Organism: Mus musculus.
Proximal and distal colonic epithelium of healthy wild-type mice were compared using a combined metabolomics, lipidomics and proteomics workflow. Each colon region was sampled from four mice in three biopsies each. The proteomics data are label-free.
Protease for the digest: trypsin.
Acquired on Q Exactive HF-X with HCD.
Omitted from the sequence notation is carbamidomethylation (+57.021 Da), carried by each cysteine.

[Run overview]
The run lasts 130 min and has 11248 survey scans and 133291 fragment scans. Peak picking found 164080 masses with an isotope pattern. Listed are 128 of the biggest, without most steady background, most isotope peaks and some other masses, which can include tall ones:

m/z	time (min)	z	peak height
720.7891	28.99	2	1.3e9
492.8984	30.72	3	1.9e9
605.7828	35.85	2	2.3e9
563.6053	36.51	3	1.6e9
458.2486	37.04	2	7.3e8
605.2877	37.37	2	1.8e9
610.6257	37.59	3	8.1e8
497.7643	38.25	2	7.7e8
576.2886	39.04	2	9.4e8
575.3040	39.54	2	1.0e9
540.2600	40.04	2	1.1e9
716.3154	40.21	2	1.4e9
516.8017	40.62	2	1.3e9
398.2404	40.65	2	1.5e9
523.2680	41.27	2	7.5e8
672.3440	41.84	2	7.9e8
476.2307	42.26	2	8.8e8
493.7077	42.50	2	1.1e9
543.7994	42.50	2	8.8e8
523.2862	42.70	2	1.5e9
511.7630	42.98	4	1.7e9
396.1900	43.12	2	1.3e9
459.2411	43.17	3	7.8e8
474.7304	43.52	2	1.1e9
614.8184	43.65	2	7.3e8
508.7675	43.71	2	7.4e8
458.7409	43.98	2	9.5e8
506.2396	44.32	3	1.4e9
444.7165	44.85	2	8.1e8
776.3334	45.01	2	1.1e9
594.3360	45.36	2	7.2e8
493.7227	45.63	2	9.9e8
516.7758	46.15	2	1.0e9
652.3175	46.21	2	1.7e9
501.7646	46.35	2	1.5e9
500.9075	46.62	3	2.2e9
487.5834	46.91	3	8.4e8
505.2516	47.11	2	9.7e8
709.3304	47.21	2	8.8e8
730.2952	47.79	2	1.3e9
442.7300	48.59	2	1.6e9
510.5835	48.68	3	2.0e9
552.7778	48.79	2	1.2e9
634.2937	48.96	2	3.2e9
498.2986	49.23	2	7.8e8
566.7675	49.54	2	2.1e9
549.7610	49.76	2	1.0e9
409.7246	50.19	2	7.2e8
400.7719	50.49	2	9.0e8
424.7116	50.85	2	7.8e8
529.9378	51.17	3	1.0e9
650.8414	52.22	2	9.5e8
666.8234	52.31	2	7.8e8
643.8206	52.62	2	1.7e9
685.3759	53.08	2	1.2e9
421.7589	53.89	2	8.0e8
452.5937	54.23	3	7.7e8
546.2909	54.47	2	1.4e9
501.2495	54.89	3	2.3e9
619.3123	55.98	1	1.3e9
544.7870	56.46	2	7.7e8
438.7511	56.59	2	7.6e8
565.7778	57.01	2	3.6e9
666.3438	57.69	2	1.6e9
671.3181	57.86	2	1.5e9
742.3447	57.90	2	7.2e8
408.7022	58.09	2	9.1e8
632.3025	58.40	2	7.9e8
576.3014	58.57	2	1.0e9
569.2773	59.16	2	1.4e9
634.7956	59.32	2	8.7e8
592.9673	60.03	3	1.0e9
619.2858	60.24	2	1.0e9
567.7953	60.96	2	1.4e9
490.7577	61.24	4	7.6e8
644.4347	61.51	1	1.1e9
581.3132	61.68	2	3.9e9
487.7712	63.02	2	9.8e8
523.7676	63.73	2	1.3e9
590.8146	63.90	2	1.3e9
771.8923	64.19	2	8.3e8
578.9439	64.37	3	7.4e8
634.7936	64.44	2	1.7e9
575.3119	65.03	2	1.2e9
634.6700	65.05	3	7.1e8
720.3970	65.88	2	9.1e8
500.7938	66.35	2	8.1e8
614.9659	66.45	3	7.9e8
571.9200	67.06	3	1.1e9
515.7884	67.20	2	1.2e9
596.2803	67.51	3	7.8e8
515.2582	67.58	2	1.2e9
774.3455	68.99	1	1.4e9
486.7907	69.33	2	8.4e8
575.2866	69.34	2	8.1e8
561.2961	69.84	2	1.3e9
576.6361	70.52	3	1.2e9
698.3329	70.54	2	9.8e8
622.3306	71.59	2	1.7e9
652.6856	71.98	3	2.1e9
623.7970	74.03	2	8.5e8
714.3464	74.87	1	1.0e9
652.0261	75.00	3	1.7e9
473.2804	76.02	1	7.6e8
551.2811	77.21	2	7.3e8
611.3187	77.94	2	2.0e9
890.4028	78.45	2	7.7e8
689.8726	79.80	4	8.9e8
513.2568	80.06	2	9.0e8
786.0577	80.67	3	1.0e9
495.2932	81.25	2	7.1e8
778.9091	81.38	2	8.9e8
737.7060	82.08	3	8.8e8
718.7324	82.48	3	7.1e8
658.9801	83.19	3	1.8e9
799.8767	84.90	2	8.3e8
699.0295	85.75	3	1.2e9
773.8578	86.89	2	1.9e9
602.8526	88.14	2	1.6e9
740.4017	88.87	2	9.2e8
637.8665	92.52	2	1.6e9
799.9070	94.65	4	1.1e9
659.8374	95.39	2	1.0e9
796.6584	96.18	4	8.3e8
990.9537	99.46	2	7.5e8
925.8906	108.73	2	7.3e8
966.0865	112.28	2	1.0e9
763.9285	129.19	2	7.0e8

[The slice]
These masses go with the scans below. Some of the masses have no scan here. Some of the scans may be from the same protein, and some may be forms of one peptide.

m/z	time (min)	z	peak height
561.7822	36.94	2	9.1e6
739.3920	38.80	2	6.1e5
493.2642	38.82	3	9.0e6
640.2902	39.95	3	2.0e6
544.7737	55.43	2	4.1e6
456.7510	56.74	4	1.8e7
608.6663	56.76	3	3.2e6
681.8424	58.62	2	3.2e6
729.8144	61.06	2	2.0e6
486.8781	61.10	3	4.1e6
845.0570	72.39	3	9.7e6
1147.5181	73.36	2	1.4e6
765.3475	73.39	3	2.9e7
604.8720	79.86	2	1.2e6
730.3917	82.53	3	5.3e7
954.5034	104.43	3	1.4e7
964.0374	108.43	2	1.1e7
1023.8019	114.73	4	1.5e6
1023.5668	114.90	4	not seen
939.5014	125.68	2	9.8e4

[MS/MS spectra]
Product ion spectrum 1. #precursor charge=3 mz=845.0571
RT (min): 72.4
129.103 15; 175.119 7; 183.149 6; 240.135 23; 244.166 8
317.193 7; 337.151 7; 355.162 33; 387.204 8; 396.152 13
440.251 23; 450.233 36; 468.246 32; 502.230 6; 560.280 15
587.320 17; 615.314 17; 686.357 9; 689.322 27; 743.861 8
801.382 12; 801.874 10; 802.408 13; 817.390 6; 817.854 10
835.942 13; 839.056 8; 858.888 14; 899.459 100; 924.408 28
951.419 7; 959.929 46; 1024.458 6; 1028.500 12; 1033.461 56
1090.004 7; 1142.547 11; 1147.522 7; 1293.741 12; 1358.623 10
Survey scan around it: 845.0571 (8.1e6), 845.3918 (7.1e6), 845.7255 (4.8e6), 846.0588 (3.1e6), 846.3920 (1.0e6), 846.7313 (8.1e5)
Peptide: (-17.03)-QKDIFAMDDKSENEPIENEAAR, 99%
Labelled peaks: {"175.119": "y1", "317.193": "y3", "560.280": "y5", "689.322": "y6", "802.408": "y7", "899.459": "y8", "450.233": "y8(2+)", "1028.500": "y9", "1142.547": "y10", "1358.623": "y12", "743.861": "y13(2+)", "801.382": "y14(2+)", "858.888": "y15(2+)", "924.408": "y16(2+)", "959.929": "y17(2+)", "1033.461": "y18(2+)", "1090.004": "y19(2+)", "1147.522": "y20(2+)", "240.135": "b2", "355.162": "b3", "468.246": "b4", "615.314": "b5", "686.357": "b6", "817.390": "b7", "817.854": "b14(2+)", "951.419": "y17-NH3(2+)", "1024.458": "y18-H2O(2+)", "337.151": "b3-H2O", "440.251": "a4", "587.320": "a5", "839.056": "parent-H2O(3+)"}

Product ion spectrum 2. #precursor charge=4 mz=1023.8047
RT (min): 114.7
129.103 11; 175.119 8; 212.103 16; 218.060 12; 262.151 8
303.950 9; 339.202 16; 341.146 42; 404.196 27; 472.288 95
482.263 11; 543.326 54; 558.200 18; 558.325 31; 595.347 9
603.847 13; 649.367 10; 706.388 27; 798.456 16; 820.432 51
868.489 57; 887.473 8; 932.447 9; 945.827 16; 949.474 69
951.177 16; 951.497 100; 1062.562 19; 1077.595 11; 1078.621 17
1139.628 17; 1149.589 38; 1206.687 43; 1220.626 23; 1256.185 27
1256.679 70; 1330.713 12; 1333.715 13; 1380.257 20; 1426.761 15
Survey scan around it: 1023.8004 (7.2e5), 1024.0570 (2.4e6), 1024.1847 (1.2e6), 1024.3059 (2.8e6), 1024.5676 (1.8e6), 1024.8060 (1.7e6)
Peptide: VKTSAAPGGVPLQPQDLEFTKLPN(+0.98)GLVIASLENYAPLSR, 80%
Labelled peaks: {"175.119": "y1", "262.151": "y2", "472.288": "y4", "543.326": "y5", "706.388": "y6", "820.432": "y7", "949.474": "y8", "1062.562": "y9", "1149.589": "y10", "1220.626": "y11", "1333.715": "y12", "558.325": "b6", "868.489": "b10", "1078.621": "b12", "1206.687": "b13", "603.847": "b13(2+)", "1139.628": "b22(2+)", "1330.713": "b26(2+)", "1380.257": "b27(2+)", "932.447": "y8-NH3", "212.103": "PGG internal", "339.202": "PLQ internal", "341.146": "PQD internal", "482.263": "PN(+0.98)GLV internal", "595.347": "PN(+0.98)GLVI internal"}

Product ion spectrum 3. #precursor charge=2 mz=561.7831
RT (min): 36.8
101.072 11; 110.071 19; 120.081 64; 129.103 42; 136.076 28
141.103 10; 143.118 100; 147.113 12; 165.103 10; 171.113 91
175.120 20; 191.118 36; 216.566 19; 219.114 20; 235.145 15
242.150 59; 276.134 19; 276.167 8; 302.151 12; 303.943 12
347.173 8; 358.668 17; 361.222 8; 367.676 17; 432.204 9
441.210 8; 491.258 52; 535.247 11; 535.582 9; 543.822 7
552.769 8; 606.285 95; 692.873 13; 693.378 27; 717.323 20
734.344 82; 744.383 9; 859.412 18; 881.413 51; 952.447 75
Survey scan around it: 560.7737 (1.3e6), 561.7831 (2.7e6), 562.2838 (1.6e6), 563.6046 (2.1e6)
Peptide: AVAFQN(+0.98)SQTR, 98%
Labelled peaks: {"175.120": "y1", "276.167": "y2", "491.258": "y4", "606.285": "y5", "734.344": "y6", "367.676": "y6(2+)", "881.413": "y7", "441.210": "y7(2+)", "952.447": "y8", "171.113": "b2", "242.150": "b3", "717.323": "y6-NH3", "358.668": "y6-H2O(2+)", "432.204": "y7-H2O(2+)", "143.118": "a2", "191.118": "AF-CO internal", "219.114": "AF internal", "276.134": "FQ internal", "347.173": "AFQ internal", "101.072": "Q immonium", "120.081": "F immonium"}

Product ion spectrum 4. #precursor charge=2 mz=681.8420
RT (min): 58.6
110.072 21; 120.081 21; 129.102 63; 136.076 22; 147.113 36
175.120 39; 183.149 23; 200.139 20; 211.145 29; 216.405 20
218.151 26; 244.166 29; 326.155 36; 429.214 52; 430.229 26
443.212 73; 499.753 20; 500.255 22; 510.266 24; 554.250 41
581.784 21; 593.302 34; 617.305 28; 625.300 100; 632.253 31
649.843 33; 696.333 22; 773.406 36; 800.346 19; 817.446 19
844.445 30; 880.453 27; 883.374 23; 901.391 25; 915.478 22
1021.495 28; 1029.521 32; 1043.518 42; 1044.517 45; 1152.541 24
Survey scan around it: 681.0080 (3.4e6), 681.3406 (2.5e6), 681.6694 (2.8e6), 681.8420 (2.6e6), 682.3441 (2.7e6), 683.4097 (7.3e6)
Peptide: LPMGM(+15.99)TAENLAAK, 98%
Labelled peaks: {"147.113": "y1", "218.151": "y2", "817.446": "y8", "1021.495": "y10", "1152.541": "y11", "625.300": "y12(2+)", "211.145": "b2", "129.102": "y1-H2O", "200.139": "y2-H2O", "593.302": "y12-CH4SO(2+)", "183.149": "a2", "649.843": "parent-CH4SO(2+)"}
Probable co-eluting peptide: RHEMPPHIYAIADTAYR/3 at m/z 681.01, with y1 175.120, y4 510.266, b4 554.250, y6 696.333, y8 880.453, y9 1043.518

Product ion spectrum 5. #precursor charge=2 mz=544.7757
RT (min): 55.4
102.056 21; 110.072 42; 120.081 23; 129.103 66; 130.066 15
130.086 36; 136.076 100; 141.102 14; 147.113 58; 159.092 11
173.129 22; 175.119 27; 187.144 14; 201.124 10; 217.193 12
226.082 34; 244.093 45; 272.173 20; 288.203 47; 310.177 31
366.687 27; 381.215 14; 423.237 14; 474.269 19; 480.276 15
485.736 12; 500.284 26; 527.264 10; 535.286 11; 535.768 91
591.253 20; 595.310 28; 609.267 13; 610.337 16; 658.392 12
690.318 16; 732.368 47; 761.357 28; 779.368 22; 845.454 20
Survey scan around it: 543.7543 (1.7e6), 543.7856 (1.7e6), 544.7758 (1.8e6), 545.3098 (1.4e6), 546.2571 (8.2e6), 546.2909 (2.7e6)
Peptide: ENLHDVAYK, 99%
Labelled peaks: {"147.113": "y1", "310.177": "y2", "381.215": "y3", "480.276": "y4", "595.310": "y5", "732.368": "y6", "366.687": "y6(2+)", "845.454": "y7", "244.093": "b2", "609.267": "b5", "779.368": "b7", "129.103": "y1-H2O", "130.086": "y1-NH3", "226.082": "b2-H2O", "591.253": "b5-H2O", "690.318": "b6-H2O", "761.357": "b7-H2O", "102.056": "a1", "535.768": "parent-H2O(2+)", "110.072": "H immonium", "136.076": "Y immonium"}

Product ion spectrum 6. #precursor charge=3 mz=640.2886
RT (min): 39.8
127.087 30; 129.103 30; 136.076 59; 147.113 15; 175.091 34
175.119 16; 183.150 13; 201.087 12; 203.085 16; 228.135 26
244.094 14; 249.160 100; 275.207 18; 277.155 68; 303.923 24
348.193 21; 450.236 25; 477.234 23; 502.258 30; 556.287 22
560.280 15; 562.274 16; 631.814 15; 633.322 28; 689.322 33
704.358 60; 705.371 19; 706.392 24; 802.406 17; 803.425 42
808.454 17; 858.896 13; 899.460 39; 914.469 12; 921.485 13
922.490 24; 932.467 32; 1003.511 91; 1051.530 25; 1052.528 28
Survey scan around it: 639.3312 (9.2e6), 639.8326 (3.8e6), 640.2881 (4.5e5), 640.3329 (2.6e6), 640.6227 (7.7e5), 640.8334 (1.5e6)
Relative to scan 1, this peptide measures about 614.31 Da lighter. The peaks in common include that scan's y1, y5, y6, y7, y8, y8(2+) and y15(2+). Moved by the same mass: scan 1's b7 to 203.085 (b2 here).
Peptide: AMDDKSENEPIENEAAR, 90%
Labelled peaks: {"175.119": "y1", "560.280": "y5", "689.322": "y6", "802.406": "y7", "899.460": "y8", "450.236": "y8(2+)", "858.896": "y15(2+)", "203.085": "b2", "175.091": "a2"}

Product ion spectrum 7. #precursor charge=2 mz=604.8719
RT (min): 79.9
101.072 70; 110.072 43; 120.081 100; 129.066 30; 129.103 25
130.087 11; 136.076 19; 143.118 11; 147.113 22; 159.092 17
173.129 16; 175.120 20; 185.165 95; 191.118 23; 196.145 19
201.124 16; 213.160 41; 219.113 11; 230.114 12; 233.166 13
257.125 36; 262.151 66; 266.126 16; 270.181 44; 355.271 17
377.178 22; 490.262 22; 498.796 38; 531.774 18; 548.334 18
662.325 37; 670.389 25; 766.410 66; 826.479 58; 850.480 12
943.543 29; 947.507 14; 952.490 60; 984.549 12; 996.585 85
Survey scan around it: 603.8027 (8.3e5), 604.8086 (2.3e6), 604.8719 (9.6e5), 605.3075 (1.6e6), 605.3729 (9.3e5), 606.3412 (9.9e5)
Peptide: LVGLGVSHSVLK, 99%
Labelled peaks: {"147.113": "y1", "670.389": "y6", "826.479": "y8", "996.585": "y10", "498.796": "y10(2+)", "548.334": "y11(2+)", "213.160": "b2", "270.181": "b3", "850.480": "b9", "129.103": "y1-H2O", "130.087": "y1-NH3", "185.165": "a2", "110.072": "H immonium"}

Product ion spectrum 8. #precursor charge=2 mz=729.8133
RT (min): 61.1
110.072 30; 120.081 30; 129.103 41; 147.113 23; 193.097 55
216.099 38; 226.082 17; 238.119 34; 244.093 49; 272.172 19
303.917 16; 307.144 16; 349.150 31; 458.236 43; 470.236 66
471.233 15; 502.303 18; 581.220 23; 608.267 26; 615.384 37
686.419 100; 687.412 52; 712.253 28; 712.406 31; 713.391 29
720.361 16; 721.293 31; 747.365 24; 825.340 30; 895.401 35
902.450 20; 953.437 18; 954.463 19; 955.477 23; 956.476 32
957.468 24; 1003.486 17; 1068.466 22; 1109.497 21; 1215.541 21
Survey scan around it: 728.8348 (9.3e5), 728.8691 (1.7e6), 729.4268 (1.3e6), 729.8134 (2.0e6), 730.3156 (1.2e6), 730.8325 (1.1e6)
Peptide: NEFDKLMCNCK, 99%
Labelled peaks: {"147.113": "y1", "307.144": "y2", "581.220": "y4", "712.253": "y5", "825.340": "y6", "953.437": "y7", "1068.466": "y8", "1215.541": "y9", "608.267": "y9(2+)", "244.093": "b2", "747.365": "b6", "129.103": "y1-H2O", "226.082": "b2-H2O", "216.099": "a2", "721.293": "parent-NH3(2+)", "120.081": "F immonium"}

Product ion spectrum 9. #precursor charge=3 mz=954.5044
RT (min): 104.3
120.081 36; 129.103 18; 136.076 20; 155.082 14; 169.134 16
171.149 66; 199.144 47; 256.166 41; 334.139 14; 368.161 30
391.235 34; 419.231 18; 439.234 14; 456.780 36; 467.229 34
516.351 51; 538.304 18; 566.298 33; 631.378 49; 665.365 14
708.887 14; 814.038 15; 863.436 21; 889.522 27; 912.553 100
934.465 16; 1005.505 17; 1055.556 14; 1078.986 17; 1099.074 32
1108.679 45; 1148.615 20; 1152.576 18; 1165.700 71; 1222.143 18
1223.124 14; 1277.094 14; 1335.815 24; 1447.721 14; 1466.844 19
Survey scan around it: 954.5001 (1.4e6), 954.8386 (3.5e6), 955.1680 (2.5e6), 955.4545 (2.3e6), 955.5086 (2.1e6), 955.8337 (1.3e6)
Peptide: VVGYFVSGCDPTIMGIGPVPAIN(+0.98)GALKK, 99%
Labelled peaks: {"516.351": "y5", "631.378": "y6", "912.553": "y9", "456.780": "y9(2+)", "1108.679": "y11", "1165.700": "y12", "1466.844": "y15", "889.522": "y18(2+)", "1055.556": "y21(2+)", "1099.074": "y22(2+)", "1148.615": "y23(2+)", "1222.143": "y24(2+)", "199.144": "b2", "256.166": "b3", "419.231": "b4", "566.298": "b5", "665.365": "b6", "129.103": "y1-H2O", "171.149": "a2", "391.235": "a4", "538.304": "a5", "155.082": "GP internal", "368.161": "GYF internal", "467.229": "VGYF internal", "120.081": "F immonium", "136.076": "Y immonium"}

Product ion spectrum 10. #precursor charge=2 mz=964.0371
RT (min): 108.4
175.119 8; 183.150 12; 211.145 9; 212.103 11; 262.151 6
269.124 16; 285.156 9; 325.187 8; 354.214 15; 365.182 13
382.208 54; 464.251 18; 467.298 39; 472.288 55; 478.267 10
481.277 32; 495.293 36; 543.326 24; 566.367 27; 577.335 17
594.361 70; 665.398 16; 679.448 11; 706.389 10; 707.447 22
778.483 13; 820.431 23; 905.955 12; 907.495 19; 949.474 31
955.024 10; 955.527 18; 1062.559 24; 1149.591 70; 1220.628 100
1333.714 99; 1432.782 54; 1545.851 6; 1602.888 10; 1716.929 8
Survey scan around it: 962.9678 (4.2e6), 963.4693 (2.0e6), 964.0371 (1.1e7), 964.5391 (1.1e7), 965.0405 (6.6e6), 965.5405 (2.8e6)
Peptide: LPNGLVIASLENYAPLSR, 99%
Labelled peaks: {"175.119": "y1", "262.151": "y2", "472.288": "y4", "543.326": "y5", "706.389": "y6", "820.431": "y7", "949.474": "y8", "1062.559": "y9", "1149.591": "y10", "1220.628": "y11", "1333.714": "y12", "1432.782": "y13", "1602.888": "y15", "1716.929": "y16", "907.495": "y17(2+)", "211.145": "b2", "325.187": "b3", "382.208": "b4", "495.293": "b5", "594.361": "b6", "707.447": "b7", "778.483": "b8", "365.182": "b4-NH3", "478.267": "b5-NH3", "577.335": "b6-NH3", "183.150": "a2", "354.214": "a4", "467.298": "a5", "566.367": "a6", "679.448": "a7", "955.024": "parent-H2O(2+)", "955.527": "parent-NH3(2+)", "212.103": "PN internal", "269.124": "PNG internal", "285.156": "NGL internal", "481.277": "PNGLV internal"}

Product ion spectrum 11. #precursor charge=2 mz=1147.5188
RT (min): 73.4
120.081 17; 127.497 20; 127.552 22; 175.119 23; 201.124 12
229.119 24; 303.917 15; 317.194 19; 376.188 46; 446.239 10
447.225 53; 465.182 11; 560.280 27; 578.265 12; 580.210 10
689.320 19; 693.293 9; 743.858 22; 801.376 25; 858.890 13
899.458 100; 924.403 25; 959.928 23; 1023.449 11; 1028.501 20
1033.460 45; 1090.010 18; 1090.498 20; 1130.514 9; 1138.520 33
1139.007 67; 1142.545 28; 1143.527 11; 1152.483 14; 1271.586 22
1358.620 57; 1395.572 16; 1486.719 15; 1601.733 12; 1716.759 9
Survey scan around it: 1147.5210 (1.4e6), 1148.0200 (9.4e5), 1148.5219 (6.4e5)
Relative to scan 6, this peptide measures about 375.18 Da heavier. Shared peaks include that scan's y1, y5, y6, y8 and y15(2+). Moved by the same mass: that scan's b2 to 578.265 (b5 here).
Peptide: DIFAMDDKSENEPIENEAAR, 99%
Labelled peaks: {"175.119": "y1", "317.194": "y3", "446.239": "y4", "560.280": "y5", "689.320": "y6", "899.458": "y8", "1028.501": "y9", "1142.545": "y10", "1271.586": "y11", "1358.620": "y12", "1486.719": "y13", "743.858": "y13(2+)", "1601.733": "y14", "801.376": "y14(2+)", "1716.759": "y15", "858.890": "y15(2+)", "924.403": "y16(2+)", "959.928": "y17(2+)", "1033.460": "y18(2+)", "1090.010": "y19(2+)", "229.119": "b2", "376.188": "b3", "447.225": "b4", "578.265": "b5", "693.293": "b6", "1023.449": "b9", "1152.483": "b10", "1395.572": "b12", "201.124": "a2", "1138.520": "parent-H2O(2+)", "1139.007": "parent-NH3(2+)", "465.182": "FAMD internal", "120.081": "F immonium"}

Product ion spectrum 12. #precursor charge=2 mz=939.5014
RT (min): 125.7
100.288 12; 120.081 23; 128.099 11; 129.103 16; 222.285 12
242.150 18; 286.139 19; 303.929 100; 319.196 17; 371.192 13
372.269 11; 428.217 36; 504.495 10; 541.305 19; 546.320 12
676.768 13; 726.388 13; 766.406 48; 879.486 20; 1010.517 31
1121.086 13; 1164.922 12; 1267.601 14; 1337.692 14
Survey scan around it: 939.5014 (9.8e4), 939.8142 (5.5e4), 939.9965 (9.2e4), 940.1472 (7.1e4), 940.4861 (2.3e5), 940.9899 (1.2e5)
Peptide: (+43.01)-VVGELAQQMIGYNLATK, 85%
Labelled peaks: {"319.196": "y3", "546.320": "y5", "766.406": "y7", "879.486": "y8", "1010.517": "y9", "1337.692": "y12", "242.150": "b2", "428.217": "b4", "541.305": "b5", "129.103": "y1-H2O", "286.139": "VGE internal", "371.192": "GELA internal"}

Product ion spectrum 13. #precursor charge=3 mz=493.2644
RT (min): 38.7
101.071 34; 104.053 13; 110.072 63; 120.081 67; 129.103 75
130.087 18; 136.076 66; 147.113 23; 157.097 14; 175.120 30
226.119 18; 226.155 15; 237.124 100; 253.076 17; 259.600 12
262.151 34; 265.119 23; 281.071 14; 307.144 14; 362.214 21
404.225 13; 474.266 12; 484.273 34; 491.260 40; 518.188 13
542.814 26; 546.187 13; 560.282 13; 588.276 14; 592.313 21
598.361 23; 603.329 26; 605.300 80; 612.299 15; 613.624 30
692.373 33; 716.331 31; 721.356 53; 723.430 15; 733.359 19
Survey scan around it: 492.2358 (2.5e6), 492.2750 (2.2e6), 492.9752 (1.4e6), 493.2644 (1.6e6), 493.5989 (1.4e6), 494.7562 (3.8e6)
Peptide: IDKAVAFQNSQTR, 99%
Labelled peaks: {"175.120": "y1", "404.225": "y3", "491.260": "y4", "605.300": "y5", "733.359": "y6", "598.361": "b6", "237.124": "y4-H2O(2+)", "588.276": "y5-NH3", "716.331": "y6-NH3", "101.071": "Q immonium", "120.081": "F immonium"}

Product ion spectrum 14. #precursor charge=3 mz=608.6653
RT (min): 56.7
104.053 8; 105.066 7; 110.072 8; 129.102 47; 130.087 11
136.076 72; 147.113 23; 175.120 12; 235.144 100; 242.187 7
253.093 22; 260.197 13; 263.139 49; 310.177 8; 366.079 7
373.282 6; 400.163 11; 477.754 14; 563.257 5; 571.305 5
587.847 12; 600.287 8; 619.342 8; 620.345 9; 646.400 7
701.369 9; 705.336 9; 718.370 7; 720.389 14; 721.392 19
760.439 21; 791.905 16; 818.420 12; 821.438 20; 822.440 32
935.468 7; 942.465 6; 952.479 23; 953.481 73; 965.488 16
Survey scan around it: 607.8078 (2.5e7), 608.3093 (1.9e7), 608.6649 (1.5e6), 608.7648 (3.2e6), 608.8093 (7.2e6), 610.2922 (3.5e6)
Peptide: LKFHTSRPESFAIYK, 90%
Labelled peaks: {"147.113": "y1", "310.177": "y2", "477.754": "y8(2+)", "718.370": "y12(2+)", "791.905": "y13(2+)", "242.187": "b2", "701.369": "b12(2+)", "129.102": "y1-H2O", "130.087": "y1-NH3", "110.072": "H immonium", "136.076": "Y immonium"}
Probable co-eluting peptide: YVMTTTTLER/2 at m/z 607.81, with y1 175.120, b2 263.139, y5 619.342, y6 720.389, y7 821.438, y8 952.479

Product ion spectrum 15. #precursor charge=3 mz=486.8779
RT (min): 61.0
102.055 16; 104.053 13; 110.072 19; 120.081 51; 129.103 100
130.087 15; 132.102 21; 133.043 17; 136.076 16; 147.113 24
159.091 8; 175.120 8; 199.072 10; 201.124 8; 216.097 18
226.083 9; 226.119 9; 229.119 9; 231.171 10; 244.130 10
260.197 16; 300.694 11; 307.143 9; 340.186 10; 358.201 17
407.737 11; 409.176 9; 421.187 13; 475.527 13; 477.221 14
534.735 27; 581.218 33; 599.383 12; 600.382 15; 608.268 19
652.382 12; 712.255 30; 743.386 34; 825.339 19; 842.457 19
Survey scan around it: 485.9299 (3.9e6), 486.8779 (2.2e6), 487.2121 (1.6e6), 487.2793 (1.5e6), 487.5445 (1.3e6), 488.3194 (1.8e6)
Same neutral mass as scan 8, in a different charge state and at about the same time. Shared peaks include that scan's y1, y2, y4, y5, y6 and y9(2+).
Peptide: NEFDKLMCNCK, 99%
Labelled peaks: {"147.113": "y1", "307.143": "y2", "421.187": "y3", "581.218": "y4", "712.255": "y5", "825.339": "y6", "477.221": "y7(2+)", "534.735": "y8(2+)", "608.268": "y9(2+)", "129.103": "y1-H2O", "130.087": "y1-NH3", "226.083": "b2-H2O", "216.097": "a2", "244.130": "DK internal", "102.055": "E immonium", "104.053": "M immonium", "120.081": "F immonium", "133.043": "C(cam) immonium"}

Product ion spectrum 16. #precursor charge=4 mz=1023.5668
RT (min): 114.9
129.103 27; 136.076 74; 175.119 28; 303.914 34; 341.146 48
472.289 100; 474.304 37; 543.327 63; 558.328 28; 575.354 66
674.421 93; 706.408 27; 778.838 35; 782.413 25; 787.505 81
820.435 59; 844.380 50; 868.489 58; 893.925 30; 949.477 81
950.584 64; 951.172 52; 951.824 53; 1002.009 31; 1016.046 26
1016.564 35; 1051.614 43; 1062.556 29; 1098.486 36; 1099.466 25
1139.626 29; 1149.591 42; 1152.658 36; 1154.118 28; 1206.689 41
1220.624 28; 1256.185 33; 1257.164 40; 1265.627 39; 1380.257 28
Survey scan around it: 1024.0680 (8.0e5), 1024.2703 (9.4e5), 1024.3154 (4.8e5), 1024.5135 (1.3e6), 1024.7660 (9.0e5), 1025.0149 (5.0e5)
Relative to scan 10, this peptide measures about 2164.18 Da heavier. Shared peaks include scan 10's y1, y4, y5, y7, y8, y9, y10 and y11.
Peptide: VKTSAAPGGVPLQPQDLEFTKLPNGLVIASLENYAPLSR, 90%
Labelled peaks: {"175.119": "y1", "472.289": "y4", "543.327": "y5", "820.435": "y7", "949.477": "y8", "1062.556": "y9", "1149.591": "y10", "1220.624": "y11", "558.328": "b6", "868.489": "b10", "1206.689": "b13", "1139.626": "b22(2+)", "341.146": "PQD internal", "136.076": "Y immonium"}

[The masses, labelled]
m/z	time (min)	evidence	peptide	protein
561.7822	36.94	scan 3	AVAFQN(+0.98)SQTR	Uqcrc2
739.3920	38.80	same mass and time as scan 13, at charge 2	IDKAVAFQNSQTR	Uqcrc2
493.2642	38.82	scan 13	IDKAVAFQNSQTR	Uqcrc2
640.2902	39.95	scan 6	AMDDKSENEPIENEAAR	Suclg2
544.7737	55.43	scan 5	ENLHDVAYK	Uqcrc2
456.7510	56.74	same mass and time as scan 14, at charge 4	LKFHTSRPESFAIYK	Lamc1 (or a close relative)
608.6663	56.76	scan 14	LKFHTSRPESFAIYK	Lamc1 (or a close relative)
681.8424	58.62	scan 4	LPMGM(+15.99)TAENLAAK	Acaa2
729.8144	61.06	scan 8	NEFDKLMCNCK	Lamc1
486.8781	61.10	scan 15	NEFDKLMCNCK	Lamc1
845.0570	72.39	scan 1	(-17.03)-QKDIFAMDDKSENEPIENEAAR	Suclg2
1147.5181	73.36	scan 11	DIFAMDDKSENEPIENEAAR	Suclg2
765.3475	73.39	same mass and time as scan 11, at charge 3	DIFAMDDKSENEPIENEAAR	Suclg2
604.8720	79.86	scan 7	LVGLGVSHSVLK	Uqcrc2
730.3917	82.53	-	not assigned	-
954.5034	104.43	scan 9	VVGYFVSGCDPTIMGIGPVPAIN(+0.98)GALKK	Acaa2
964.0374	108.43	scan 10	LPNGLVIASLENYAPLSR	Uqcrc2
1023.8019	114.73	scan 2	VKTSAAPGGVPLQPQDLEFTKLPN(+0.98)GLVIASLENYAPLSR (uncertain)	Uqcrc2, if the peptide is right
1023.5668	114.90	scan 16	VKTSAAPGGVPLQPQDLEFTKLPNGLVIASLENYAPLSR	Uqcrc2
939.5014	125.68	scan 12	(+43.01)-VVGELAQQMIGYNLATK	Suclg2

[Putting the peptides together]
- Scans 1, 6, 11 and 12: 4 peptides of Succinate--CoA ligase [GDP-forming] subunit beta, mitochondrial (Suclg2, Q9Z2I8). These scans cover residues 113-129 and 271-292 of its 433 residues.
- Scans 3, 5, 7, 10, 13 and 16: 6 peptides of Cytochrome b-c1 complex subunit 2, mitochondrial (Uqcrc2, Q9DB77). These scans cover residues 22-60, 160-172, 175-183 and 220-231 of its 453 residues. Scan 2 may belong here too.
- Scans 4 and 9: 2 peptides of 3-ketoacyl-CoA thiolase, mitochondrial (Acaa2, Q8BWT1). These scans cover residues 159-171 and 279-306 of its 397 residues.
- Scans 8, 14 and 15: 2 peptides of Laminin subunit gamma-1 (Lamc1, P02468). These scans cover residues 148-162 and 296-306 of its 1607 residues. 1 of the peptides could also come from a close relative.